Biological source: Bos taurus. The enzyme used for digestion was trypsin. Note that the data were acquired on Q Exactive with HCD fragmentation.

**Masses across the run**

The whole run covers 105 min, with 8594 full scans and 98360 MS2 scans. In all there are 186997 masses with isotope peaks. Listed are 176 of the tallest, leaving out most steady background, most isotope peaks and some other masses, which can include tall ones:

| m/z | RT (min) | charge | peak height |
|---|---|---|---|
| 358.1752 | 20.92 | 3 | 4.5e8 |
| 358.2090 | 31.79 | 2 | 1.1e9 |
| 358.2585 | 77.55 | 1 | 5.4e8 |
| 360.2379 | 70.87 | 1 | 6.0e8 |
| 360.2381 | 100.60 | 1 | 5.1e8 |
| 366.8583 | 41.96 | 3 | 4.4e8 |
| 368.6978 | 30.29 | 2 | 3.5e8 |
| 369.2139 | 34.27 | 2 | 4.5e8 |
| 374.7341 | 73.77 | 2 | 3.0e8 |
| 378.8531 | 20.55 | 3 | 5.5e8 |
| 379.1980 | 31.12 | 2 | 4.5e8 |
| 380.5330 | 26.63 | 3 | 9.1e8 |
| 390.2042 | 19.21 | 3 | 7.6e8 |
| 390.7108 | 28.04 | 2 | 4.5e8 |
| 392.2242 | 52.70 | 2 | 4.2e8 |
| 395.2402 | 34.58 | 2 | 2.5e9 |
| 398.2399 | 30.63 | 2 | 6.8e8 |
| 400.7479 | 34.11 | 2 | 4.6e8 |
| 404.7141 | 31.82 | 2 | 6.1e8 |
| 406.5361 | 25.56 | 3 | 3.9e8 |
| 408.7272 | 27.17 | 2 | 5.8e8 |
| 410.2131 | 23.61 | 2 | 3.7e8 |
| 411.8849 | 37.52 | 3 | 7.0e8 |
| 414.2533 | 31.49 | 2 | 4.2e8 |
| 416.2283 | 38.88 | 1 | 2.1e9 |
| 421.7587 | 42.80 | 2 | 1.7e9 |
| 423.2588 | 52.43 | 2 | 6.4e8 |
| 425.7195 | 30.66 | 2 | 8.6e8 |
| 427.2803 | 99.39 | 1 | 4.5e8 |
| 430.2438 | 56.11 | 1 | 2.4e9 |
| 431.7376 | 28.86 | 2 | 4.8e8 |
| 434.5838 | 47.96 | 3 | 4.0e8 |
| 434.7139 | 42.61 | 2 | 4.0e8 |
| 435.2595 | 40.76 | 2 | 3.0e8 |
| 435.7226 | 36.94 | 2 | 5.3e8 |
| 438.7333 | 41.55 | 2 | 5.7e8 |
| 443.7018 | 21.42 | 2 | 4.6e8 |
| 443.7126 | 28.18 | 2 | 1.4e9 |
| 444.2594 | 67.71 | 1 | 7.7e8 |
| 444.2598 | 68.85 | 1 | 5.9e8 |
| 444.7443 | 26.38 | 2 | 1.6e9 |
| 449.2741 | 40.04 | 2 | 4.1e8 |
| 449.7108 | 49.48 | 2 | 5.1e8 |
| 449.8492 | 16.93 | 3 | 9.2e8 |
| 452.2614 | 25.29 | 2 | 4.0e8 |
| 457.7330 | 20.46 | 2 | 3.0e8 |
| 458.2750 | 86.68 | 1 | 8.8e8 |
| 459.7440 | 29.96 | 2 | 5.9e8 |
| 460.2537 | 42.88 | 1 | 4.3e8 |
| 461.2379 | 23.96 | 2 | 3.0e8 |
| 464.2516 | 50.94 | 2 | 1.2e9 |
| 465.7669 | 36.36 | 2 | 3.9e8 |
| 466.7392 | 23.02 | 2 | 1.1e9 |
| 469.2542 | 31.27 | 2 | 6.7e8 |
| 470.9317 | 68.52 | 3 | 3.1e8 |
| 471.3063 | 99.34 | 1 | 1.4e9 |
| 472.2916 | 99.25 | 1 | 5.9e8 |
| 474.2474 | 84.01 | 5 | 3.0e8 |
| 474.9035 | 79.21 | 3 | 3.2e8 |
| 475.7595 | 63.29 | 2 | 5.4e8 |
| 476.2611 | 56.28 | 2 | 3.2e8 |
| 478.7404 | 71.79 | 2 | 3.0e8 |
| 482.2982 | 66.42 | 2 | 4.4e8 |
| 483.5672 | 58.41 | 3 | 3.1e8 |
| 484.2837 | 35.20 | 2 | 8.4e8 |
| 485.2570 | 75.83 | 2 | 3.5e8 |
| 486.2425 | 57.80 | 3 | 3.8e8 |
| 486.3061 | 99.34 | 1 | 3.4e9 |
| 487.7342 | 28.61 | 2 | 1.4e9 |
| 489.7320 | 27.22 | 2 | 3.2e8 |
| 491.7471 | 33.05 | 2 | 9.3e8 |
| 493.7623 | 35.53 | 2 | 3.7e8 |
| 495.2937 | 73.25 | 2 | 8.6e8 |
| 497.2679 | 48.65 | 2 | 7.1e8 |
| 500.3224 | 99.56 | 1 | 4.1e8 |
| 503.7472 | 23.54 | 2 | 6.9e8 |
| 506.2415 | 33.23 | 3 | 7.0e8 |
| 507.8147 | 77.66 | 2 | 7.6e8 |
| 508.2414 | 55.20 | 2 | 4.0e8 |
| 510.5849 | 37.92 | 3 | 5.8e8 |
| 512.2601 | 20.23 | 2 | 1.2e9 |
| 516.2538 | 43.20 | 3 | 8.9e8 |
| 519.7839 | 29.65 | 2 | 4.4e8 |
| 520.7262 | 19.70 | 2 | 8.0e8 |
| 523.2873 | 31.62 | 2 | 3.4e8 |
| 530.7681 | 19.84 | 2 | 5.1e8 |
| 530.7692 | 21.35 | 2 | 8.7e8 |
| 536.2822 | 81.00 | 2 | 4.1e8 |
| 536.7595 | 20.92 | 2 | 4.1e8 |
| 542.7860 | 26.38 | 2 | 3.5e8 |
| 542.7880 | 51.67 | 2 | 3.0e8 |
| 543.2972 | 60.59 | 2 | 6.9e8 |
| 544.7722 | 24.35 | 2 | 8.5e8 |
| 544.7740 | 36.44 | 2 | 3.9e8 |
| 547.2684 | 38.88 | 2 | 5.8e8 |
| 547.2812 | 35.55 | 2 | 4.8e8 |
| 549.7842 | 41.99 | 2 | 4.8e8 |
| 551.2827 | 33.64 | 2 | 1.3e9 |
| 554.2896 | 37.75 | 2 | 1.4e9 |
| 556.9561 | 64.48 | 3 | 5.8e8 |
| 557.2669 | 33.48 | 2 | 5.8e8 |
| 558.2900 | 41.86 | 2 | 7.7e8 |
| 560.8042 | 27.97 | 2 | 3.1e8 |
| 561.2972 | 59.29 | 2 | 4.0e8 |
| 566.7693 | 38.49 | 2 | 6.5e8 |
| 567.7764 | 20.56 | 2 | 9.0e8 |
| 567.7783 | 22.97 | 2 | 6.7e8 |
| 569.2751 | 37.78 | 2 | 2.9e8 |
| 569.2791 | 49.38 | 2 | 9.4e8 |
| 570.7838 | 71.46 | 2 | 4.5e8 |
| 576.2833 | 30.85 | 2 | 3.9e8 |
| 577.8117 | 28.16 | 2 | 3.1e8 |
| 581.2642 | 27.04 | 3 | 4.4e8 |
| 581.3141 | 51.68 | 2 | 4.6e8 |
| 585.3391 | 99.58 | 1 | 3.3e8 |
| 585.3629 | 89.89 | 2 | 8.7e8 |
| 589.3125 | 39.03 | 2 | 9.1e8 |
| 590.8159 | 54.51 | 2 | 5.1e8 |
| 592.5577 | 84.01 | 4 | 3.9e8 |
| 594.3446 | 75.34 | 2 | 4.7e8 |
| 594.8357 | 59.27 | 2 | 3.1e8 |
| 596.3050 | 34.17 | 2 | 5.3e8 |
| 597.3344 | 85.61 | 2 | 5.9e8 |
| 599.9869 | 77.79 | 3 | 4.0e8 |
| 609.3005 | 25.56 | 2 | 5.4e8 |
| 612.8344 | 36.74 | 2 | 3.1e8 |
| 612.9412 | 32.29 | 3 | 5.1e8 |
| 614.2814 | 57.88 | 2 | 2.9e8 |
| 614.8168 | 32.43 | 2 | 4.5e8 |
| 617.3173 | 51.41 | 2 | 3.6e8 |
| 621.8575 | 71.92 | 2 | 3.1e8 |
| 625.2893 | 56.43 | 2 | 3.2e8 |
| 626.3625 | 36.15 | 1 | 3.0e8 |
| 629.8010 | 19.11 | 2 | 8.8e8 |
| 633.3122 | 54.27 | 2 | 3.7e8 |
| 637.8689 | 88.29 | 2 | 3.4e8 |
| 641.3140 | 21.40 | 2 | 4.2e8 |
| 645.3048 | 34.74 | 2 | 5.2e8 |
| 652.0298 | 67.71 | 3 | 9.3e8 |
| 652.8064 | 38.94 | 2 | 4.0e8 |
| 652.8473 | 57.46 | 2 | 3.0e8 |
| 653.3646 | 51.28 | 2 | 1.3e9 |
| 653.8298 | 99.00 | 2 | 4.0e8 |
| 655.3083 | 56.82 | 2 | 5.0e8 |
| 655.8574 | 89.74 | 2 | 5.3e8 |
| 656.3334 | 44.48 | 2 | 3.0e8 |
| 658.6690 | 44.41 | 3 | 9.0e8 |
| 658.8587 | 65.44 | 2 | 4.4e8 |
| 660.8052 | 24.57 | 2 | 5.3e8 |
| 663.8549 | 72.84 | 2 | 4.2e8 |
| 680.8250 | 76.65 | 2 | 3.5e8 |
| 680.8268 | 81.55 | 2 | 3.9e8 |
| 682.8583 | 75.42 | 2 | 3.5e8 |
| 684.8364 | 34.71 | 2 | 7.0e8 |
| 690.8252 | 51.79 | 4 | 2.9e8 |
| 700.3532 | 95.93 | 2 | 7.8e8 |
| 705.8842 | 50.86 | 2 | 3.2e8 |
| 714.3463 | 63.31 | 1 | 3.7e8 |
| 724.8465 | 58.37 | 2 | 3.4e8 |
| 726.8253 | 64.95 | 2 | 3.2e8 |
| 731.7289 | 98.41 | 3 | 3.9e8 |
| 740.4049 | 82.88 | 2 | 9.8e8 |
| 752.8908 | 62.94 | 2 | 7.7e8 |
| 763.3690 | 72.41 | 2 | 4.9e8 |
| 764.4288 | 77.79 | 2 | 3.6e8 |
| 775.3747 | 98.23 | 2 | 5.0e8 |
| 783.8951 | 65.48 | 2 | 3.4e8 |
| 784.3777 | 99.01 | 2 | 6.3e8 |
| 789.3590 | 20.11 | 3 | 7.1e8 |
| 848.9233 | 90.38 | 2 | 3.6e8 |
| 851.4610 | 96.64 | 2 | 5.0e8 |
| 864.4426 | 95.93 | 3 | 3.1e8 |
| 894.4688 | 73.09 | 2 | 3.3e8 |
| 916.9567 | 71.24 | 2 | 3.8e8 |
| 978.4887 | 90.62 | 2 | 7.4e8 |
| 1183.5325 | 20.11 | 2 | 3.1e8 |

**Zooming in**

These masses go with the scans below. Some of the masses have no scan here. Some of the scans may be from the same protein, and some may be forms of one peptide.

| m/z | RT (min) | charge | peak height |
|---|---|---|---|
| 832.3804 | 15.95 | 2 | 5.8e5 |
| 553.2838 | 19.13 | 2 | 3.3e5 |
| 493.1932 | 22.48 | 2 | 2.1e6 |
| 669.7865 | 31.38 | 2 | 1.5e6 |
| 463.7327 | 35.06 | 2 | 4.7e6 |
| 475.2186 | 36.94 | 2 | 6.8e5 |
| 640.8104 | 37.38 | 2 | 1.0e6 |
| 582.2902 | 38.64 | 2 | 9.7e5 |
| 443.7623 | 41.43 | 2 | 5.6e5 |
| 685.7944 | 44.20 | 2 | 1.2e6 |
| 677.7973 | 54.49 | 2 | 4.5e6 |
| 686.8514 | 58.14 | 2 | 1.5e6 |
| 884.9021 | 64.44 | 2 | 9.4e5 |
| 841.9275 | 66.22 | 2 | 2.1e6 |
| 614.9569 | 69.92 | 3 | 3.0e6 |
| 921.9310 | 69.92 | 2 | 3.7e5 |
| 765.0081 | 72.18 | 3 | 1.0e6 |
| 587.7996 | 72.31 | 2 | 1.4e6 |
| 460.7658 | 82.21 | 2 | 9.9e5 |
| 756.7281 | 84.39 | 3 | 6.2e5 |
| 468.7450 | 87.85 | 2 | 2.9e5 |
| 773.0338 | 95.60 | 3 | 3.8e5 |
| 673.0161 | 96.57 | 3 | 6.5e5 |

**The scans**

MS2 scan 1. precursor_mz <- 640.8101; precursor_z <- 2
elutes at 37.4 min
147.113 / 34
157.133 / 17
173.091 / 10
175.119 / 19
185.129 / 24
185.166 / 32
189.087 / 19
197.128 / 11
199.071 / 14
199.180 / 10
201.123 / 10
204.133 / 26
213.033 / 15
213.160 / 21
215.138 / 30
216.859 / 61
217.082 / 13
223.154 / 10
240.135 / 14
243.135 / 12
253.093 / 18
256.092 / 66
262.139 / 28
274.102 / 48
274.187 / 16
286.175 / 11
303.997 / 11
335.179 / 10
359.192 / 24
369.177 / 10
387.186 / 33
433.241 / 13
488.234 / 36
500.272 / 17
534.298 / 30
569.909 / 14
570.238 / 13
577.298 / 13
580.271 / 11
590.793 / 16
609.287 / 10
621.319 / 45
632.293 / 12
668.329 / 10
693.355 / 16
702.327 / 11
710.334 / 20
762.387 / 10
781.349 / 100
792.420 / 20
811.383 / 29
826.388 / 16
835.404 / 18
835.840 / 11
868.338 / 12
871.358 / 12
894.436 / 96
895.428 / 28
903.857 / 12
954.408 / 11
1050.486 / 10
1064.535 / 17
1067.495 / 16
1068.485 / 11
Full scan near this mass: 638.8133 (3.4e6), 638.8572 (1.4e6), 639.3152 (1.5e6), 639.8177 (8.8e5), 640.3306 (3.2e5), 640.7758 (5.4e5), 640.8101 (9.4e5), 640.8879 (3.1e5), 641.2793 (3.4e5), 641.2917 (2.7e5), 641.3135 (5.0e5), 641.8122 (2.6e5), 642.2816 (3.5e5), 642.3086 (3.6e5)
Peaks accounted for:
147.113 y1 +K
204.133 y2 +G
433.241 y4 +TQ
621.319 y6 +ST
781.349 y7 +C[Carbamidomethyl]
894.436 y8 +L
1064.535 y10 +GL
217.082 b2 +DT
274.102 b3 +G
387.186 b4 +L
500.272 b5 +L
199.071 b2-H2O
256.092 b3-H2O
369.177 b4-H2O
189.087 a2
359.192 a4
632.293 precursor-NH3++
Likeliest peptide: DTGLLC[Carbamidomethyl]STTQGK
Confidence in the match: high
Protein: Alpha-mannosidase (MAN2A1, F1N7T2)

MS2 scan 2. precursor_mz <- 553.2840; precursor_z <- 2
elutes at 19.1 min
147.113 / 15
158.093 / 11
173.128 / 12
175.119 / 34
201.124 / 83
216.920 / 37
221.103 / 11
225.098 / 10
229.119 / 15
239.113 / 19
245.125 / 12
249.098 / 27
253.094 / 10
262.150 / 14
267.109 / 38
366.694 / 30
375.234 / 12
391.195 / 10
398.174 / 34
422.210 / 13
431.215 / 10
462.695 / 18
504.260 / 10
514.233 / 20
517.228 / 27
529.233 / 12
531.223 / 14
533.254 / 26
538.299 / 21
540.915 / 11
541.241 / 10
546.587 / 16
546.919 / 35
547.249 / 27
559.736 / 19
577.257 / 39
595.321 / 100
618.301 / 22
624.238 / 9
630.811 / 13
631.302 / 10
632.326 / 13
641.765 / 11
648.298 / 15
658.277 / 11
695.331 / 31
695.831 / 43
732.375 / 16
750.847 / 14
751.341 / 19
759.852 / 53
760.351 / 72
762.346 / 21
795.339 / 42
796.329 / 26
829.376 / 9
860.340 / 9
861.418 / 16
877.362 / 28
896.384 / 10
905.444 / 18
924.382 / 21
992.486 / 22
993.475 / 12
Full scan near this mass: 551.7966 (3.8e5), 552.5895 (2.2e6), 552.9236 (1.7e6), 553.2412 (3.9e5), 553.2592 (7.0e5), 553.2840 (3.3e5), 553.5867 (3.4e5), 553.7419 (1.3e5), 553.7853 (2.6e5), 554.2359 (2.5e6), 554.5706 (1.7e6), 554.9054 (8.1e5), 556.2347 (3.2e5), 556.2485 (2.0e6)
Peaks accounted for:
175.119 y1 +R
504.260 y4 +SQN
618.301 y5 +N
905.444 y8 +SSI
992.486 y9 +S
201.124 b2 +IS
158.093 y1-NH3
173.128 a2
Likeliest peptide: ISSSINSQNR
Confidence in the match: fairly high
Protein: Alpha-mannosidase (MAN2A1, F1N7T2)
Probably mixed in: DLDNAGESER, 2+, precursor 553.24. Ions: b2 229.119, y3 391.195, y5 577.257, y6 648.298, y7 762.346

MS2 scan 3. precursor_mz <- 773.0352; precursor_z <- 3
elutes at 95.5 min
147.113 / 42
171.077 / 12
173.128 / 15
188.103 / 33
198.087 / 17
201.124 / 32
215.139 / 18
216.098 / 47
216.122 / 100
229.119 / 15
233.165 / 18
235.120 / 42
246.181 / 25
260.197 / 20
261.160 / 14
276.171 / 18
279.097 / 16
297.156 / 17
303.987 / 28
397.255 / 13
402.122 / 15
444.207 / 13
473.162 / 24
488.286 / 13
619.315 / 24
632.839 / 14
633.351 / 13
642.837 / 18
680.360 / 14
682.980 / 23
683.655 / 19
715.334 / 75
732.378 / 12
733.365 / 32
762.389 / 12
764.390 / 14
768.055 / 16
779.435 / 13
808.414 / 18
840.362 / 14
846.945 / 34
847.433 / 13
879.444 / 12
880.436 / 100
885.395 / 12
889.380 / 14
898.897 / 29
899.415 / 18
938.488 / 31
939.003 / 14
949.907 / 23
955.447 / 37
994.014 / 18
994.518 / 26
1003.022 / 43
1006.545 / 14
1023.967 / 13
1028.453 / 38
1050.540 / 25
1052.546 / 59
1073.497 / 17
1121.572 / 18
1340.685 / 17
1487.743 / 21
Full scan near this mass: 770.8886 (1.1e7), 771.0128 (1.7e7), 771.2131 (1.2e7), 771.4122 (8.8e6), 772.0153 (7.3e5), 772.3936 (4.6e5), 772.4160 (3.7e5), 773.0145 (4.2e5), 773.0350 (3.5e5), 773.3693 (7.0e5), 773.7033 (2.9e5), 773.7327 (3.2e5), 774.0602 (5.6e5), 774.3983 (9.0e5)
Peaks accounted for:
147.113 y1 +K
260.197 y2 +I
488.286 y4 +NN
733.365 y6 +NM
880.436 y7 +F
1050.540 y9 +GI
279.097 b2 +YD
Likeliest peptide: YDLYNGNIANEGIFNMNNIK
Confidence in the match: fairly high
Protein: Alpha-mannosidase (MAN2A1, F1N7T2)

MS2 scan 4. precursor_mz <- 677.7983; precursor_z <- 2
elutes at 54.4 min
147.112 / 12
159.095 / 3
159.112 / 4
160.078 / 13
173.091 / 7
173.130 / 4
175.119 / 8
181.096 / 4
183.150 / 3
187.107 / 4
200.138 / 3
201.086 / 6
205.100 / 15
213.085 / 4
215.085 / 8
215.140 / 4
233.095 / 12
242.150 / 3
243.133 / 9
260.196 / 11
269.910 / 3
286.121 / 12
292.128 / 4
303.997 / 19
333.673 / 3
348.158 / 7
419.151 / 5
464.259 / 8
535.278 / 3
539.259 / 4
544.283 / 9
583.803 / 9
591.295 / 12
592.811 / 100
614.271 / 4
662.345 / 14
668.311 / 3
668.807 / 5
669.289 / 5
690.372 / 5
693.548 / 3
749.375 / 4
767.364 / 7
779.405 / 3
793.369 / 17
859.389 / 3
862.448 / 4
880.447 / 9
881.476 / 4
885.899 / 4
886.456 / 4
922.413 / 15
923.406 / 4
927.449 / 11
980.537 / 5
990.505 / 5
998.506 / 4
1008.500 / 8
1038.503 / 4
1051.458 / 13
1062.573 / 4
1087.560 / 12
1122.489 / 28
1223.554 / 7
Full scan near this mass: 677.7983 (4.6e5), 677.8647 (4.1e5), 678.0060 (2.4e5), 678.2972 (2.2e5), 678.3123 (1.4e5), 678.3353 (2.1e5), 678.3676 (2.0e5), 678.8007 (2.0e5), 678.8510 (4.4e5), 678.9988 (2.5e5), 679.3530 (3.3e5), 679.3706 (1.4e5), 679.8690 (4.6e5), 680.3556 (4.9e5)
Peaks accounted for:
147.112 y1 +K
260.196 y2 +L
591.295 y5 +SDE
793.369 y7 +MA
922.413 y8 +E
1051.458 y9 +E
1122.489 y10 +A
1223.554 y11 +T
233.095 b2 +MT
215.085 b2-H2O
286.121 b3-H2O
205.100 a2
669.289 precursor-NH3++
Likeliest peptide: MTAEEMASDELK
Confidence in the match: high
Protein: Transcription elongation factor A protein 1 (TCEA1, Q29RL9)

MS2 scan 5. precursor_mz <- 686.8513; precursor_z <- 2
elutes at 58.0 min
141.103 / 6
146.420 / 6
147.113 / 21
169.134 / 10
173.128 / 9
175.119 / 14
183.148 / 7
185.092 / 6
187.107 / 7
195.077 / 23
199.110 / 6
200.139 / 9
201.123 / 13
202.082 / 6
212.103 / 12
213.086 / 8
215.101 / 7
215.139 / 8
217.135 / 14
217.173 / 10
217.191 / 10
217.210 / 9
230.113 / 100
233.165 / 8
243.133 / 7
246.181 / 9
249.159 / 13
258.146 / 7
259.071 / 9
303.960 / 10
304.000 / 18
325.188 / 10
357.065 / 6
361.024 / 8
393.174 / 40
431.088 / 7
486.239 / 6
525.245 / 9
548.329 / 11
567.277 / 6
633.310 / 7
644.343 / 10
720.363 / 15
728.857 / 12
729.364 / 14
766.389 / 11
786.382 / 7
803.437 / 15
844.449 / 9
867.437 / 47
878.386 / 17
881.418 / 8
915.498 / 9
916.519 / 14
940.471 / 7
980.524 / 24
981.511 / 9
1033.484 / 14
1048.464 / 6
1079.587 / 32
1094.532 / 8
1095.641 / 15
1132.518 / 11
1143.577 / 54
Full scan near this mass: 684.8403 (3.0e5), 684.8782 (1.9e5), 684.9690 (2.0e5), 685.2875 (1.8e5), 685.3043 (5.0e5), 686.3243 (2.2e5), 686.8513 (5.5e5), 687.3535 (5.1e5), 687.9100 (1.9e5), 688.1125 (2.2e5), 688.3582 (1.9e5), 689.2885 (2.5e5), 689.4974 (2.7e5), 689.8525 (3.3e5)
Peaks accounted for:
147.113 y1 +K
246.181 y2 +V
720.363 y6
867.437 y7 +F
980.524 y8 +I
1143.577 y9 +Y
230.113 b2 +TQ
393.174 b3 +Y
881.418 b7
803.437 y7-CH4SO
916.519 y8-CH4SO
1079.587 y9-CH4SO
212.103 b2-H2O
213.086 b2-NH3
Likeliest peptide: TQYIFNNM[Oxidation]VVK
Confidence in the match: high
Protein: Alpha-mannosidase (MAN2A1, F1N7T2)

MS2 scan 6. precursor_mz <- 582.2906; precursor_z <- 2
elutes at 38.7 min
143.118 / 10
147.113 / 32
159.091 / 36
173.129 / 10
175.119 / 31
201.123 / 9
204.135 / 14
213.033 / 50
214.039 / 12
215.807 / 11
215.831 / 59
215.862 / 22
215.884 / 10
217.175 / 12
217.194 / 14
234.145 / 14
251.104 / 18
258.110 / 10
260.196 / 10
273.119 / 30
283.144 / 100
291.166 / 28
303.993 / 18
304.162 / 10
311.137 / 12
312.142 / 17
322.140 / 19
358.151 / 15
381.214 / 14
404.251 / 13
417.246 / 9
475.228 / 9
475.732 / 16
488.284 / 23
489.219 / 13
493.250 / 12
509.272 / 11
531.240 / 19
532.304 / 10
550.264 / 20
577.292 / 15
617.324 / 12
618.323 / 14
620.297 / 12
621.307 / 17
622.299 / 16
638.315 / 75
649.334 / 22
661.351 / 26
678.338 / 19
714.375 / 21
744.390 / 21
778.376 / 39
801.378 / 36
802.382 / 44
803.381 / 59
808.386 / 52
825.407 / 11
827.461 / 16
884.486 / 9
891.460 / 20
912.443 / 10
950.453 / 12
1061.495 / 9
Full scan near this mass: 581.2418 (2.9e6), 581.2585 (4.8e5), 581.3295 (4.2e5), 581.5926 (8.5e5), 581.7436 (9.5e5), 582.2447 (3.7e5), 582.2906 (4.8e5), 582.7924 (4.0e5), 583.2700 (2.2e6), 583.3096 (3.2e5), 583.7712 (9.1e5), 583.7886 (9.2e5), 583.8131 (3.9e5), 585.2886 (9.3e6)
Peaks accounted for:
175.119 y1 +R
550.264 y4 +IM[Oxidation]D
649.334 y5 +V
778.376 y6 +E
891.460 y7 +I
273.119 b3 +SGQ
714.375 y6-CH4SO
827.461 y7-CH4SO
Likeliest peptide: SGQIEVIM[Oxidation]DR
Confidence in the match: fairly high
Protein: Alpha-mannosidase (MAN2A1, F1N7T2)
Probably mixed in: NGWM[Oxidation]EQISGK, 2+, precursor 583.27. Ions: y1 147.113, y2 204.135, y3 291.166, b3 358.151, y4 404.251, y6 661.351, y7 808.386

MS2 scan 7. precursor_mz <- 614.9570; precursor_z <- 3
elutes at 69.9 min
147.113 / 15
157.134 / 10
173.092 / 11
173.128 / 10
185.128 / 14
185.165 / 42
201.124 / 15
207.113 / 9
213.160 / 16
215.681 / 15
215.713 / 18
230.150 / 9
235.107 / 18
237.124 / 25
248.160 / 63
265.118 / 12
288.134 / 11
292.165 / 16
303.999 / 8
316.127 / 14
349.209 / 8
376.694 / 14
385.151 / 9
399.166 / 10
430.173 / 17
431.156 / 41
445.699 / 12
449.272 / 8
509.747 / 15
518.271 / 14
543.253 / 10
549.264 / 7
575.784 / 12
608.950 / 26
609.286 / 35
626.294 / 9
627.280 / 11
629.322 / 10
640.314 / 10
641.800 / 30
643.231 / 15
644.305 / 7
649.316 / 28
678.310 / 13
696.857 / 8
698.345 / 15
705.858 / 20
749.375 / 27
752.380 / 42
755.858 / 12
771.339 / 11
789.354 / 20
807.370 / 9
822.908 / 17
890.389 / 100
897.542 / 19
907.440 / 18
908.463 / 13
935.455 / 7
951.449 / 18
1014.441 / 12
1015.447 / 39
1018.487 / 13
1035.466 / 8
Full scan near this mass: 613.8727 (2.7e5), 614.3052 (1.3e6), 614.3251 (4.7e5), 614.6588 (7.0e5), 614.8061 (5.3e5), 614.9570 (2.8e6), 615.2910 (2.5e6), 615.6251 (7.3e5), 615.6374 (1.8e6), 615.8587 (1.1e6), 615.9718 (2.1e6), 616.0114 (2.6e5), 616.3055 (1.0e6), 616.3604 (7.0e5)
Peaks accounted for:
147.113 y1 +K
248.160 y2 +T
549.264 y4 +WD
678.310 y5 +E
890.389 y7 +PD
445.699 y7++
1018.487 y8 +K
509.747 y8++
641.800 y10++ +TY
698.345 y11++ +I
755.858 y12++ +D
230.150 y2-H2O
173.092 y3-H2O++
316.127 b3-NH3
430.173 b4-H2O
431.156 b4-NH3
543.253 b5-H2O
644.305 b6-H2O
807.370 b7-H2O
935.455 b8-H2O
789.354 b13-H2O++
608.950 precursor-H2O+++
609.286 precursor-NH3+++
237.124 TY-CO internal
265.118 TY internal
292.165 YK internal
Likeliest peptide: QGFDITYKPDEWDTK
Confidence in the match: high
Protein: Alpha-mannosidase (MAN2A1, F1N7T2)

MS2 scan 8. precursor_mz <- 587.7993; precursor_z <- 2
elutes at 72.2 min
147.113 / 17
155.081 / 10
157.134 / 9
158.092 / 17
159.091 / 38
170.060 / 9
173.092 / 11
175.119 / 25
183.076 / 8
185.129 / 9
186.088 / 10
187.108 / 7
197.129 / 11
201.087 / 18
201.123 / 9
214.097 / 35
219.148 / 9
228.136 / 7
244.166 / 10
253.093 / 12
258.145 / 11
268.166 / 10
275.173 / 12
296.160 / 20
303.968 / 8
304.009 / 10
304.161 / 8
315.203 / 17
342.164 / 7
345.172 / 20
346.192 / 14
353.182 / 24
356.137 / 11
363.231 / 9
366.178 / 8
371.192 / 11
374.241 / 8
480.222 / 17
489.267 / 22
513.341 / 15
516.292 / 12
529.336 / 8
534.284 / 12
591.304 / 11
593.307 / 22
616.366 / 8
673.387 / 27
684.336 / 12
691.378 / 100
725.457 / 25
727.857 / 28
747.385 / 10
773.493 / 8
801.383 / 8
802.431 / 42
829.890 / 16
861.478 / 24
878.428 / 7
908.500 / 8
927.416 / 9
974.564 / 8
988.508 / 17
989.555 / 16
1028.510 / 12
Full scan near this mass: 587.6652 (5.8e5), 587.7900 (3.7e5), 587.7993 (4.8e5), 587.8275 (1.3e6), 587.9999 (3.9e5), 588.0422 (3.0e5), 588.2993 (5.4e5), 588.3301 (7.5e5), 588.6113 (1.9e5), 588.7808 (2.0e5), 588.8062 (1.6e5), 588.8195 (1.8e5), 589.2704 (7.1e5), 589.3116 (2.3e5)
Peaks accounted for:
147.113 y1 +K
275.173 y2 +Q
374.241 y3 +V
489.267 y4 +D
673.387 y6 +AI
802.431 y7 +E
988.508 y8 +W
258.145 y2-NH3
345.172 a2
159.091 imm W
Likeliest peptide: WWEAIDVQK
Confidence in the match: high
Protein: Alpha-mannosidase (MAN2A1, F1N7T2)
Probably mixed in: EALGLPAAASFK, 2+, precursor 587.83. Ions: b2 201.087, b4 371.192, y7 691.378, y9 861.478, y10 974.564

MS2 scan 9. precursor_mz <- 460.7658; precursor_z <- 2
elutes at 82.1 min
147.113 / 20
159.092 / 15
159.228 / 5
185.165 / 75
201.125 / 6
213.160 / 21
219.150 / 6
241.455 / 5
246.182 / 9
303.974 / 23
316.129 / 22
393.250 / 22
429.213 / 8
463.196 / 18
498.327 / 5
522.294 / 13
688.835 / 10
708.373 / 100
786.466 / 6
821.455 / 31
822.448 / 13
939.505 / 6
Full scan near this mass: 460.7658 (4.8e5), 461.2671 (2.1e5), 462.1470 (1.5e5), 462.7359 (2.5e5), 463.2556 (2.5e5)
Peaks accounted for:
147.113 y1 +K
246.182 y2 +V
393.250 y3 +F
522.294 y4 +E
708.373 y5 +W
821.455 y6 +L
213.160 b2 +VL
185.165 a2
316.129 WE internal
429.213 LWE internal
463.196 WEF internal
159.092 imm W
Likeliest peptide: VLWEFVK
Confidence in the match: high
Protein: Ig-like domain-containing protein (LOC512286, A0AAF6DM70)

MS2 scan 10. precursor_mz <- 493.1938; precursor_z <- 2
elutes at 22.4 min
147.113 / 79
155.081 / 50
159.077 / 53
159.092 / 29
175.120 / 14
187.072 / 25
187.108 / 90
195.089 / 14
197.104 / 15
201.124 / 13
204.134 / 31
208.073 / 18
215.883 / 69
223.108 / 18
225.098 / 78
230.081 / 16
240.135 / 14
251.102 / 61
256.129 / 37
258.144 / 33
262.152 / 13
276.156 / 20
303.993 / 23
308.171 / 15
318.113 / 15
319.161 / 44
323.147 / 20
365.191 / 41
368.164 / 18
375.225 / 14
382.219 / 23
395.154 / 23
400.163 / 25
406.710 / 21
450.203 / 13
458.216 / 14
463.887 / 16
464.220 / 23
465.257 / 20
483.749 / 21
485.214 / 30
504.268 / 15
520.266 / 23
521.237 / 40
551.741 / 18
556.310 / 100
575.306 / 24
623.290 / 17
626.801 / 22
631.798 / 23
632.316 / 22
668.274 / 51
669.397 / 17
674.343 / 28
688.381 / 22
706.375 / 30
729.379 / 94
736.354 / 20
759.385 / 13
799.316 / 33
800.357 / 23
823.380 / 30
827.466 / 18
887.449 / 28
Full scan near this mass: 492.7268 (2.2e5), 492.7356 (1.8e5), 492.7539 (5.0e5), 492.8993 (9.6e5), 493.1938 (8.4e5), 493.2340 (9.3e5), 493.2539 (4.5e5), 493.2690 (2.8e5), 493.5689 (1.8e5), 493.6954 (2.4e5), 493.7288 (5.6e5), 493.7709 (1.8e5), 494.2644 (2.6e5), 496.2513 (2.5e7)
Peaks accounted for:
147.113 y1 +K
204.134 y2 +G
319.161 y3 +N[Deamidated]
450.203 y4 +M
521.237 y5 +A
668.274 y6 +M[Oxidation]
799.316 y7 +M
400.163 y7++
187.072 b2 +DA
318.113 b3 +M
187.108 y2-NH3
368.164 y7-CH4SO++
159.077 a2
Likeliest peptide: DAMM[Oxidation]AMN[Deamidated]GK
Confidence in the match: high
Protein: Cold-inducible RNA-binding protein (CIRBP, A0AAA9RVN6)

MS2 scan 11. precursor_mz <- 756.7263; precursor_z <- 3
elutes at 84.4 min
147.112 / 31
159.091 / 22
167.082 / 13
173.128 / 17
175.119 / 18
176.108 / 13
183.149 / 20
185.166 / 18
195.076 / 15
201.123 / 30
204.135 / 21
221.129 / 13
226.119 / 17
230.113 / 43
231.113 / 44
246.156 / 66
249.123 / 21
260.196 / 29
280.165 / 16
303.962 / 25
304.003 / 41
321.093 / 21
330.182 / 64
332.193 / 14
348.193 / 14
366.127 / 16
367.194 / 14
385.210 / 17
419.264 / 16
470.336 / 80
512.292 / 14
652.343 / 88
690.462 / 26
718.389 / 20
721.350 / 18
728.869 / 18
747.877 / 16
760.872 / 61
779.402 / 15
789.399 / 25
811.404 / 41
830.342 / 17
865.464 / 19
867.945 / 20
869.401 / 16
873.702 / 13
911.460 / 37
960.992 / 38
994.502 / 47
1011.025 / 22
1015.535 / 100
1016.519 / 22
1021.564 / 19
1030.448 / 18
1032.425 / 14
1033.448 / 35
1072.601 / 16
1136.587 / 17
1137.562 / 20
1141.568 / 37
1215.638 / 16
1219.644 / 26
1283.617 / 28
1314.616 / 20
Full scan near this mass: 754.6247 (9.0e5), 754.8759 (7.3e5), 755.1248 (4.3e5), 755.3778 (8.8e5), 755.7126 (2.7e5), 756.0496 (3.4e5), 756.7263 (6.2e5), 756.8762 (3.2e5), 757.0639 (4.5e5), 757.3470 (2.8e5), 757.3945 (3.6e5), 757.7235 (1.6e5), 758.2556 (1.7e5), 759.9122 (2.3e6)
Peaks accounted for:
175.119 y1 +R
246.156 y2 +A
652.343 y6
789.399 y7 +H
760.872 y14++
811.404 y15++ +T
867.945 y16++ +I
911.460 y17++ +S
960.992 y18++ +V
249.123 b2 +FT
348.193 b3 +V
1219.644 b12
779.402 y15-CH4SO++
231.113 b2-H2O
330.182 b3-H2O
221.129 a2
385.210 PSSL internal
Likeliest peptide: FTVVSITPSSLSLM[Oxidation]HPPPDAR
Confidence in the match: high
Protein: Alpha-mannosidase (MAN2A1, F1N7T2)
Probably mixed in: ADGQFEFC[Carbamidomethyl]LLQGK, 2+, precursor 756.86. Ions: y1 147.112, y2 204.135, y3 332.193, y6 718.389, y7 865.464, y8 994.502, y9 1141.568

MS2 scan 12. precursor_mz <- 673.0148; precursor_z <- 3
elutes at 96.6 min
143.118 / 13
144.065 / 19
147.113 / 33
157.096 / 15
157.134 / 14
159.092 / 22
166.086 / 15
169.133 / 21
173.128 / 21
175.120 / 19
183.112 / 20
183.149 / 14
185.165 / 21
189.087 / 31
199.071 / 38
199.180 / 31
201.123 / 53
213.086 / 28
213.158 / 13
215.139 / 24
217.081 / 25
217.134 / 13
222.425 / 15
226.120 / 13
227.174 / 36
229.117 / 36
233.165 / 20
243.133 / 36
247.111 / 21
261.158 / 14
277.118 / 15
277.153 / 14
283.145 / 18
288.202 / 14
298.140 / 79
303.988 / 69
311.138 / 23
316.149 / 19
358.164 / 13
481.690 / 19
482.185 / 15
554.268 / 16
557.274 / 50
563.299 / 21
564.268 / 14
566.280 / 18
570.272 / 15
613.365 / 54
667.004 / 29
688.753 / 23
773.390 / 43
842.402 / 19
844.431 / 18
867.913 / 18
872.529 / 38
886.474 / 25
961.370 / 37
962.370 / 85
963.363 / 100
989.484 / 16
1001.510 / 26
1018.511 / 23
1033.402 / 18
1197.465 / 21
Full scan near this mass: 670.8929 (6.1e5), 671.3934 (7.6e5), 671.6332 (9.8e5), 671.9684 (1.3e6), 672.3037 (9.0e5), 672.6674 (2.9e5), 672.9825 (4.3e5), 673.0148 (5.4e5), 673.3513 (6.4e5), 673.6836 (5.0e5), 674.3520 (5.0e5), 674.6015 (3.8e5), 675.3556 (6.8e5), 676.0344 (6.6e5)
Peaks accounted for:
175.120 y1 +R
613.365 y5
773.390 y6 +C[Carbamidomethyl]
886.474 y7 +I
1001.510 y8 +D
844.431 y13++
566.280 b9++
213.086 b2-H2O
557.274 b9-H2O++
667.004 precursor-H2O+++
159.092 imm W
Likeliest peptide: ETVHWLLHDIC[Carbamidomethyl]PELVR
Confidence in the match: fairly high
Protein: Ig-like domain-containing protein (LOC512286, A0AAF6DM70)

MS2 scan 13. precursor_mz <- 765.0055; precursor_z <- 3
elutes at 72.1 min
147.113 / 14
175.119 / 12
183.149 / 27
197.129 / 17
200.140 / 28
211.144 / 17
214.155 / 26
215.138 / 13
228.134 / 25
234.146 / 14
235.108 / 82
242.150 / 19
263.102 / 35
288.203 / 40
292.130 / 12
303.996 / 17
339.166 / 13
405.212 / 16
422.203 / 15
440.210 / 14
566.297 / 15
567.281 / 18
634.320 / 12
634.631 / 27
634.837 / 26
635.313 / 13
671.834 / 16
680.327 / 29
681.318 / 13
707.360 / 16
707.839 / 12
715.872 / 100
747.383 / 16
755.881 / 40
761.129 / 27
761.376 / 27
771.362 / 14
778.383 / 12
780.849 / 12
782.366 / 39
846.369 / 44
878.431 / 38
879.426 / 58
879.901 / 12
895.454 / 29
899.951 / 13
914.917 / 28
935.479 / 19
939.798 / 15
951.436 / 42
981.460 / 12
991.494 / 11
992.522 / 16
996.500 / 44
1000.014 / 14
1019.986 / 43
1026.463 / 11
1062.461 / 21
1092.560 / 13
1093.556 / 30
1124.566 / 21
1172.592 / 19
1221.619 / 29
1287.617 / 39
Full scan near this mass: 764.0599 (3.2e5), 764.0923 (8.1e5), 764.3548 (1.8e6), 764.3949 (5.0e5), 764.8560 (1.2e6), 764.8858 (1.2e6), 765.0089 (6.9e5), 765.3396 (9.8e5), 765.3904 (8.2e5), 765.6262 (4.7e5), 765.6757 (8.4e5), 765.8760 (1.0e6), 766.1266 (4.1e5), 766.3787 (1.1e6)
Peaks accounted for:
147.113 y1 +K
234.146 y2 +S
567.281 y5 +FGE
1062.461 y9
780.849 y13++
846.369 y14++ +M
951.436 y16++ +PI
634.631 y16+++
263.102 b2 +DF
235.108 a2
Likeliest peptide: DFEPIMEQQIHQDDFGESK
Confidence in the match: fairly high
Protein: Elongator complex protein 1 (ELP1, A0A3Q1M6R3)
Probably mixed in: QLYQTLTDYDIR, 2+, precursor 764.89. Ions: y1 175.119, b2 242.150, y2 288.203, b3 405.212, y4 566.297, b5 634.320, y5 681.318, y6 782.366, y7 895.454, y8 996.500, y9 1124.566, y10 1287.617

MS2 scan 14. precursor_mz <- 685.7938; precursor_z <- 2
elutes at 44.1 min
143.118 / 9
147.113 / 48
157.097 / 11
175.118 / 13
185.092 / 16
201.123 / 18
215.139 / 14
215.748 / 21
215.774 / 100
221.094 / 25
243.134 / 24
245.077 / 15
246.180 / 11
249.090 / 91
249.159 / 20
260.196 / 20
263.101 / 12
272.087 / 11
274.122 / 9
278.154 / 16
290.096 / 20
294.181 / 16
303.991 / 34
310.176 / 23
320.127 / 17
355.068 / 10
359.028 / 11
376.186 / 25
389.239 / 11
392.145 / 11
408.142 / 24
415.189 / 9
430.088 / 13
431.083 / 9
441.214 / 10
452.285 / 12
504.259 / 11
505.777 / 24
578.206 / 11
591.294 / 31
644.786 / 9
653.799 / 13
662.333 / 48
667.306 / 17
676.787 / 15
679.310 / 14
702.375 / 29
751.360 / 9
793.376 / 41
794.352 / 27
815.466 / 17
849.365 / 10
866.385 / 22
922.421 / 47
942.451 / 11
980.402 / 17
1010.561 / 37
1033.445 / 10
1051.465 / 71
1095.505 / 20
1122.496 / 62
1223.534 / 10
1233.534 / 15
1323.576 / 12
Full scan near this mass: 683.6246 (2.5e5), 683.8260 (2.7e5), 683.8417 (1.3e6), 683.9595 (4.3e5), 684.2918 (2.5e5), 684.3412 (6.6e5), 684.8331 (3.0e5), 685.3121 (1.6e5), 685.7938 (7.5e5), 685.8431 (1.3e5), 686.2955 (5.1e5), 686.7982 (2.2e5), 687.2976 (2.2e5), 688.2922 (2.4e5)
Relative to scan 4, this peptide measures about 15.99 Da heavier. Shared peaks include scan 4's y1, y2, y5, y7, y8, y9, y10 and y11. Shifted by that mass: scan 4's b2 to 249.090.
Peaks accounted for:
147.113 y1 +K
260.196 y2 +L
389.239 y3 +E
504.259 y4 +D
591.294 y5 +S
662.333 y6 +A
793.376 y7 +M
922.421 y8 +E
1051.465 y9 +E
1122.496 y10 +A
1223.534 y11 +T
249.090 b2 +M[Oxidation]T
320.127 b3 +A
578.206 b5 +EE
1033.445 y9-H2O
185.092 b2-CH4SO
221.094 a2
653.799 precursor-CH4SO++
676.787 precursor-H2O++
215.139 EL-CO internal
243.134 EL internal
245.077 DE internal
Likeliest peptide: M[Oxidation]TAEEMASDELK
Confidence in the match: high
Protein: Transcription elongation factor A protein 1 (TCEA1, Q29RL9)

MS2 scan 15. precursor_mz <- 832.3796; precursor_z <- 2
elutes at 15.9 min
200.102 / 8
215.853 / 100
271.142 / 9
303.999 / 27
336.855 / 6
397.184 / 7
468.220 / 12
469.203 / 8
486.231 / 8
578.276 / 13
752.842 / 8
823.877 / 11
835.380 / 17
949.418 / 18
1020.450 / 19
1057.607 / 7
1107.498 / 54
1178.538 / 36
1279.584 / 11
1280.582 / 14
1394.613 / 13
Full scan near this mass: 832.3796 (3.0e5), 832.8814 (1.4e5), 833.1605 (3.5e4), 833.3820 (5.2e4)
Peaks accounted for:
578.276 y6
835.380 y9 +GEA
949.418 y10 +N
1020.450 y11 +A
1107.498 y12 +S
1178.538 y13 +A
1279.584 y14 +T
200.102 b3 +AAG
271.142 b4 +A
486.231 b6 +NT
752.842 y17-NH3++
468.220 b6-H2O
469.203 b6-NH3
823.877 precursor-NH3++
1280.582 y14 isotope
Likeliest peptide: AAGANTASANGEAGGESTK
Confidence in the match: high
Protein: DnaJ homolog subfamily B member 12 (DNAJB12, Q58DR2)

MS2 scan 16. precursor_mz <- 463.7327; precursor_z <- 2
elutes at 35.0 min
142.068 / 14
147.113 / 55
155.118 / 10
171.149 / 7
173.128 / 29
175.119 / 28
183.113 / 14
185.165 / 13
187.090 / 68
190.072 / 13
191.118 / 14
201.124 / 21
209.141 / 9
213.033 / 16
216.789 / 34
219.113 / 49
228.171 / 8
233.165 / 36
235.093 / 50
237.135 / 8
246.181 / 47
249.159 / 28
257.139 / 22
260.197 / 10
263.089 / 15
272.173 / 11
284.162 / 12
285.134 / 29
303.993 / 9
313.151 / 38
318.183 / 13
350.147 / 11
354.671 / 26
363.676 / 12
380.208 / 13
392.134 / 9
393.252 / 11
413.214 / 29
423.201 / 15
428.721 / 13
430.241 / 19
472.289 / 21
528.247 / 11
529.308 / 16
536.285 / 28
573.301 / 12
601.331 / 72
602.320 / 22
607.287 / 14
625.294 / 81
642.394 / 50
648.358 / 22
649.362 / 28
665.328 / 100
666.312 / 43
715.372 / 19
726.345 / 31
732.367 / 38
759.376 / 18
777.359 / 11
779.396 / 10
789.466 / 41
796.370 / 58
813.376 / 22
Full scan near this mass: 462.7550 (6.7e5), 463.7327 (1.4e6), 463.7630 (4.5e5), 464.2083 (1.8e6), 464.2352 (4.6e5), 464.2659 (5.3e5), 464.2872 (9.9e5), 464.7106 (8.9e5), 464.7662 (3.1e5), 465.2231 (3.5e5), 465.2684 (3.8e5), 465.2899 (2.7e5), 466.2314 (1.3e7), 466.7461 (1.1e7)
Peaks accounted for:
413.214 y4
528.247 y5 +D
625.294 y6 +P
313.151 y6++
726.345 y7 +T
363.676 y7++
813.376 y8 +S
201.124 b2 +LS
607.287 y6-H2O
354.671 y7-H2O++
183.113 b2-H2O
284.162 b3-H2O
777.359 b8-H2O
173.128 a2
350.147 PDH internal
Likeliest peptide: LSTPDHSGL
Confidence in the match: high
Protein: Golgi reassembly stacking protein 1 (GORASP1, A0A3Q1M072)
Probably mixed in: MMEIM[Oxidation]TR, 2+, precursor 464.21. Ions: y1 175.119, b2 263.089, b3 392.134, y3 423.201, y4 536.285, y5 665.328, y6 796.370

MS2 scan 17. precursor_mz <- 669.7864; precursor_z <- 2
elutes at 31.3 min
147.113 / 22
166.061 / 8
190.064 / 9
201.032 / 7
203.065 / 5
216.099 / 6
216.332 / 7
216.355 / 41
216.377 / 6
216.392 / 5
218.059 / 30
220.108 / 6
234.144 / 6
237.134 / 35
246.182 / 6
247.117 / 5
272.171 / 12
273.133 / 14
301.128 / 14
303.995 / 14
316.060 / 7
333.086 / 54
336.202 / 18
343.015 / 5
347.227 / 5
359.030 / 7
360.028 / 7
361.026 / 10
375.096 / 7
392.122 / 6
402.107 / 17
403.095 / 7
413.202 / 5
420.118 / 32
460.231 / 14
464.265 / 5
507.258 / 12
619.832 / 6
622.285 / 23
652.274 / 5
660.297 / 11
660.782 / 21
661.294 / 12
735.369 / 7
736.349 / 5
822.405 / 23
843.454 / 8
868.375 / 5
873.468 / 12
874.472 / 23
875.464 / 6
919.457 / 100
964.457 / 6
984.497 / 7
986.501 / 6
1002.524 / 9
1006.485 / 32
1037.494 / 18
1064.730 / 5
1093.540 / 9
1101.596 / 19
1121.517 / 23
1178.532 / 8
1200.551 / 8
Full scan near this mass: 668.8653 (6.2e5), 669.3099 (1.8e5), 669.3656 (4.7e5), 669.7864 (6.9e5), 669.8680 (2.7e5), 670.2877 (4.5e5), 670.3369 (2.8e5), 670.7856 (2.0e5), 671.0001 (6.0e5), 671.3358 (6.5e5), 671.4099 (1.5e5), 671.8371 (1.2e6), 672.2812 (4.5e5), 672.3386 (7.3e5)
Peaks accounted for:
147.113 y1 +K
246.182 y2 +V
347.227 y3 +T
507.258 y4 +C[Carbamidomethyl]
622.285 y5 +D
735.369 y6 +I
822.405 y7 +S
919.457 y8 +P
460.231 y8++
1006.485 y9 +S
1121.517 y10 +D
1178.532 y11 +G
218.059 b2 +C[Carbamidomethyl]G
333.086 b3 +D
420.118 b4 +S
402.107 b4-H2O
190.064 a2
392.122 a4
660.782 precursor-H2O++
203.065 DS internal
413.202 PSID internal
Likeliest peptide: C[Carbamidomethyl]GDSPSIDC[Carbamidomethyl]TVK
Confidence in the match: high
Protein: Elongator complex protein 1 (ELP1, A0A3Q1M6R3)

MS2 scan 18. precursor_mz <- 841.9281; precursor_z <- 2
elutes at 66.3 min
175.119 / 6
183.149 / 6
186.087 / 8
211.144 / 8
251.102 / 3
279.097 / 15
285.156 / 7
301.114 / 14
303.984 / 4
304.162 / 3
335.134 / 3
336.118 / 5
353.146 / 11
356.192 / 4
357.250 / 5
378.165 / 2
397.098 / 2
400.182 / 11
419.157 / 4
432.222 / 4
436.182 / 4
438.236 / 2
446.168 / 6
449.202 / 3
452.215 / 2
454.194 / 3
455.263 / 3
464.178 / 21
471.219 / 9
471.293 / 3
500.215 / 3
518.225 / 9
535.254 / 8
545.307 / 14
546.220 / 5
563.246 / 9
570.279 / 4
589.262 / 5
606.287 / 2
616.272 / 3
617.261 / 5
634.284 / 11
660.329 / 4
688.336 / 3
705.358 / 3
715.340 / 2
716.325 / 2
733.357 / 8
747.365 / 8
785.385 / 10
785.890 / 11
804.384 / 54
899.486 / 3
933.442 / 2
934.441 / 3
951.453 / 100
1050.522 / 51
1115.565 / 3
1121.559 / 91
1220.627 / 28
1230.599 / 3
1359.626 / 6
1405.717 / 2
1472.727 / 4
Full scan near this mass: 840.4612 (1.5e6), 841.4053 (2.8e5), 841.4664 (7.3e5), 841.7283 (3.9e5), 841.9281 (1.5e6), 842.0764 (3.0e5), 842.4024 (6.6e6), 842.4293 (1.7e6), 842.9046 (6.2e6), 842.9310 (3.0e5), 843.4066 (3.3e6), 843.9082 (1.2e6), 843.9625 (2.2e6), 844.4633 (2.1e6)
Peaks accounted for:
357.250 y3 +PLK
471.293 y4 +N
899.486 y8
1115.565 y10 +SE
1230.599 y11 +D
1359.626 y12 +E
1472.727 y13 +I
785.385 y14++ +P
211.144 b2 +IP
183.149 a2
785.890 y14++ isotope
Likeliest peptide: IPIEDSEAEEVNPLK
Confidence in the match: fairly high
Protein: Elongator complex protein 1 (ELP1, A0A3Q1M6R3)
Probably mixed in: YDGQVAVFGSDLQER, 2+, precursor 842.40. Ions: y1 175.119, b2 279.097, y2 304.162, b3 336.118, y3 432.222, b4 464.178, y4 545.307, b5 563.246, b6 634.284, y5 660.329, b7 733.357, y6 747.365, y7 804.384, y8 951.453, y9 1050.522, y10 1121.559, y11 1220.627, y13 1405.717

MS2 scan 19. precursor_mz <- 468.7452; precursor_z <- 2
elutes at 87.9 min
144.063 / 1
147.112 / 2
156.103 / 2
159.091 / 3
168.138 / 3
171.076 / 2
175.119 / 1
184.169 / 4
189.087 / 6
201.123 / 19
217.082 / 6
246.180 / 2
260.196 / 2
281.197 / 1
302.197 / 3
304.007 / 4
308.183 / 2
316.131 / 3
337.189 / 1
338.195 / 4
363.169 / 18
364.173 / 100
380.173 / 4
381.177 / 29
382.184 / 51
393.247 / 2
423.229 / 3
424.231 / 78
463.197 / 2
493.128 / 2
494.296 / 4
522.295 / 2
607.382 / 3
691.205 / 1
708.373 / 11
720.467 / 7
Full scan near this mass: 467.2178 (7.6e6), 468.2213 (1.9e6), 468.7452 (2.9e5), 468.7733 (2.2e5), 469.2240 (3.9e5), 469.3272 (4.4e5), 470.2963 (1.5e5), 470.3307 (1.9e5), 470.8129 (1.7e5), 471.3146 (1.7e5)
Peaks accounted for:
147.112 y1 +K
246.180 y2 +V
393.247 y3 +F
522.295 y4 +E
708.373 y5 +W
201.123 a2
159.091 imm W
Likeliest peptide: DIWEFVK
Confidence in the match: fairly high
Protein: a variant or close relative of Ig-like domain-containing protein (LOC512286, A0AAF6DM70)

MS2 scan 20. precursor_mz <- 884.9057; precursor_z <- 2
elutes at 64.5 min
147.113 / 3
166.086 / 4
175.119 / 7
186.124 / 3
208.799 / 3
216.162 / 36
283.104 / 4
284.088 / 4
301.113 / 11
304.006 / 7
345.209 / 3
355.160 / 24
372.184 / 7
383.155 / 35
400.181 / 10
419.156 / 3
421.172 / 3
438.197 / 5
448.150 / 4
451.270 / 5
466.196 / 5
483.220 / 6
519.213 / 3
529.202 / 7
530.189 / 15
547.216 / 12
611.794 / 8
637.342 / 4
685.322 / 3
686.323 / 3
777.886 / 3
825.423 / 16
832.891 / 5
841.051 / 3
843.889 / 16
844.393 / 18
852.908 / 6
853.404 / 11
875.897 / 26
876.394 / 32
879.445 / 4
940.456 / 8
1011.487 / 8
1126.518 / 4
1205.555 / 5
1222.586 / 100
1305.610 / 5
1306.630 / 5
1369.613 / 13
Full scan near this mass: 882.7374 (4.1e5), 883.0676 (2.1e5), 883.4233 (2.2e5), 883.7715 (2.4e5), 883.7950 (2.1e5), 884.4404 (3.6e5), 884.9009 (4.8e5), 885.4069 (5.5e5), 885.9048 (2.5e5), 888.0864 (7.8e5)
Peaks accounted for:
175.119 y1 +R
451.270 y3 +YL
637.342 y4 +W
825.423 y6 +ST
940.456 y7 +D
1011.487 y8 +A
1222.586 y10 +PN
611.794 y10++
1369.613 y11 +M[Oxidation]
685.322 y11++
301.113 b3 +QGD
400.181 b4 +V
547.216 b5 +M[Oxidation]
1205.555 y10-NH3
283.104 b3-H2O
284.088 b3-NH3
383.155 b4-NH3
483.220 b5-CH4SO
529.202 b5-H2O
530.189 b5-NH3
372.184 a4
875.897 precursor-H2O++
876.394 precursor-NH3++
419.156 GDVM[Oxidation] internal
Likeliest peptide: QGDVM[Oxidation]PNADSTWYLR
Confidence in the match: high
Protein: Ig-like domain-containing protein (LOC512286, A0AAF6DM70)

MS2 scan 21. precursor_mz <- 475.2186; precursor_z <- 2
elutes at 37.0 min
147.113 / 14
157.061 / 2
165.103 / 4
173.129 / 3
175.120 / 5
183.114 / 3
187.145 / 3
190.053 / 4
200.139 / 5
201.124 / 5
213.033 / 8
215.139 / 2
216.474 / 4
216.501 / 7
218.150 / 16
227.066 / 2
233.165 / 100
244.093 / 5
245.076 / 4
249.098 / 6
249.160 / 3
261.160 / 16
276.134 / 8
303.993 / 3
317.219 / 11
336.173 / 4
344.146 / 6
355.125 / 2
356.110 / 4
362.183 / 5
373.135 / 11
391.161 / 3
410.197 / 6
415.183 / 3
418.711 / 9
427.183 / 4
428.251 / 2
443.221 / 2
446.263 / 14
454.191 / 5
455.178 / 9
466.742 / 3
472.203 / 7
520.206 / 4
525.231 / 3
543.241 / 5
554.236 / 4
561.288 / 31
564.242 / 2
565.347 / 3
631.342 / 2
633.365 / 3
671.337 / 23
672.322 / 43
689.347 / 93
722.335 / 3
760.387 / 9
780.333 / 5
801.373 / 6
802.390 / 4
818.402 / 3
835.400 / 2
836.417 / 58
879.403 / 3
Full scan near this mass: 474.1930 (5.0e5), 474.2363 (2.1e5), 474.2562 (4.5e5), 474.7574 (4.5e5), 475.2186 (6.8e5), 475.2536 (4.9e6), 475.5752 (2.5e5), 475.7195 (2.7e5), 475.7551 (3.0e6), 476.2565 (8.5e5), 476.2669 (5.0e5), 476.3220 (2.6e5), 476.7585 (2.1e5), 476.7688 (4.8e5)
Peaks accounted for:
175.120 y1 +R
631.342 y5
760.387 y6 +E
190.053 b1 +[Acetyl]-M[Oxidation]
443.221 precursor-CH4SO++
Likeliest peptide: [Acetyl]-M[Oxidation]EDEVIR
Confidence in the match: low
Competing matches: EDVESQNK selected as M+1, very low
The fragments do not clearly separate these candidates.
Protein: Transcription elongation factor A protein 1 (TCEA1, Q29RL9), if the peptide is right
Probably mixed in: LFQDEVAK, 2+, precursor 475.25. Ions: y1 147.113, y2 218.150, b2 261.160, y3 317.219, y4 446.263, y5 561.288, y6 689.347, y7 836.417

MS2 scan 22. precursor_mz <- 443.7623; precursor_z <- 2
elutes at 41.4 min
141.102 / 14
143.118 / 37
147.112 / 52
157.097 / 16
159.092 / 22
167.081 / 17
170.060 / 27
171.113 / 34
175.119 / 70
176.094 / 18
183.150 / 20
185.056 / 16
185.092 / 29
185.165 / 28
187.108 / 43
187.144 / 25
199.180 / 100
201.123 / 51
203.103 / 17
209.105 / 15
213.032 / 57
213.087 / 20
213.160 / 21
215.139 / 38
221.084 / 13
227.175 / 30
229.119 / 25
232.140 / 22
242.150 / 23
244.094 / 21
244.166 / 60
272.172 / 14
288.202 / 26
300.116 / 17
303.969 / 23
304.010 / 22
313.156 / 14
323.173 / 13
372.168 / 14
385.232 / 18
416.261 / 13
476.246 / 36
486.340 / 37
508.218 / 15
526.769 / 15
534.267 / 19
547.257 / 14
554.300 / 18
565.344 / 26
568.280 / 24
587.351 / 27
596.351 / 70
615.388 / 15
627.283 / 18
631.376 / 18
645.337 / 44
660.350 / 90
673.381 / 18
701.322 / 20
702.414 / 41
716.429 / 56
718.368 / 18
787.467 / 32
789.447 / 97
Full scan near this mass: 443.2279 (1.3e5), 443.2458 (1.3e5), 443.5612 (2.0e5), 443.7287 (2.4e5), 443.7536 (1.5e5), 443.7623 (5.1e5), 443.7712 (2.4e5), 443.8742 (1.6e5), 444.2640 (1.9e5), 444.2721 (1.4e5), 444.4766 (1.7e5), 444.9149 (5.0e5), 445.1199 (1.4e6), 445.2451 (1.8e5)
Peaks accounted for:
175.119 y1 +R
272.172 y2 +P
547.257 y4 +QM[Oxidation]
660.350 y5 +L
227.175 b2 +LI
596.351 y5-CH4SO
199.180 a2
Likeliest peptide: LILQM[Oxidation]PR
Confidence in the match: medium
Competing matches: LIIQM[Oxidation]PR, very low
Leucine and isoleucine cannot be told apart here.
Protein: Elongator complex protein 1 (ELP1, A0A3Q1M6R3)

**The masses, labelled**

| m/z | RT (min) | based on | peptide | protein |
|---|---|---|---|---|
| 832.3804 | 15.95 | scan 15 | AAGANTASANGEAGGESTK | DNAJB12 |
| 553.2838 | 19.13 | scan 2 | ISSSINSQNR | MAN2A1 |
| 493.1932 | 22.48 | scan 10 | DAMM[Oxidation]AMN[Deamidated]GK | CIRBP |
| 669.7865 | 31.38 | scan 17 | C[Carbamidomethyl]GDSPSIDC[Carbamidomethyl]TVK | ELP1 |
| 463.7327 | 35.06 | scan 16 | LSTPDHSGL | GORASP1 |
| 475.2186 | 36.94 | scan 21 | [Acetyl]-M[Oxidation]EDEVIR (uncertain) | TCEA1, if the peptide is right |
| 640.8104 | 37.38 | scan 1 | DTGLLC[Carbamidomethyl]STTQGK | MAN2A1 |
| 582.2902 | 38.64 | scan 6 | SGQIEVIM[Oxidation]DR | MAN2A1 |
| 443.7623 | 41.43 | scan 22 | LILQM[Oxidation]PR (I or L uncertain) | ELP1 |
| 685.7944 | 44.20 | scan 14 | M[Oxidation]TAEEMASDELK | TCEA1 |
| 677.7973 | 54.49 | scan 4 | MTAEEMASDELK | TCEA1 |
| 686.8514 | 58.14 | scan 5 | TQYIFNNM[Oxidation]VVK | MAN2A1 |
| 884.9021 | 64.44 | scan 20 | QGDVM[Oxidation]PNADSTWYLR | Ig-like domain-containing protein (A0AAF6DM70) |
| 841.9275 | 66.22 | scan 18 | IPIEDSEAEEVNPLK | ELP1 |
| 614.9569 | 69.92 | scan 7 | QGFDITYKPDEWDTK | MAN2A1 |
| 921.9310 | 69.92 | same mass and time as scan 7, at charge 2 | QGFDITYKPDEWDTK | MAN2A1 |
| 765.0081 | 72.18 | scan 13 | DFEPIMEQQIHQDDFGESK | ELP1 |
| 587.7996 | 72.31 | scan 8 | WWEAIDVQK | MAN2A1 |
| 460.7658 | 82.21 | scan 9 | VLWEFVK | Ig-like domain-containing protein (A0AAF6DM70) |
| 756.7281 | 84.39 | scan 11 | FTVVSITPSSLSLM[Oxidation]HPPPDAR | MAN2A1 |
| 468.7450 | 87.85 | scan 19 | DIWEFVK | a variant or close relative of Ig-like domain-containing protein (A0AAF6DM70) |
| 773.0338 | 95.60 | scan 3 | YDLYNGNIANEGIFNMNNIK | MAN2A1 |
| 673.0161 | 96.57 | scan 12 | ETVHWLLHDIC[Carbamidomethyl]PELVR | Ig-like domain-containing protein (A0AAF6DM70) |

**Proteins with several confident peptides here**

- Scans 1, 2, 3, 5, 6, 7, 8 and 11: 8 peptides of Alpha-mannosidase (MAN2A1, F1N7T2). These scans cover residues 151-165, 193-203, 223-231, 734-753, 883-892, 948-957, 1084-1095 and 1105-1125 of its 1168 residues.
- Scans 9, 12, 19 and 20: 4 peptides of Ig-like domain-containing protein (LOC512286, A0AAF6DM70) or of its close relatives.
- Scans 13, 17, 18 and 22: 4 peptides of Elongator complex protein 1 (ELP1, A0A3Q1M6R3). These scans cover residues 139-157, 453-464, 488-502 and 707-713 of its 1332 residues.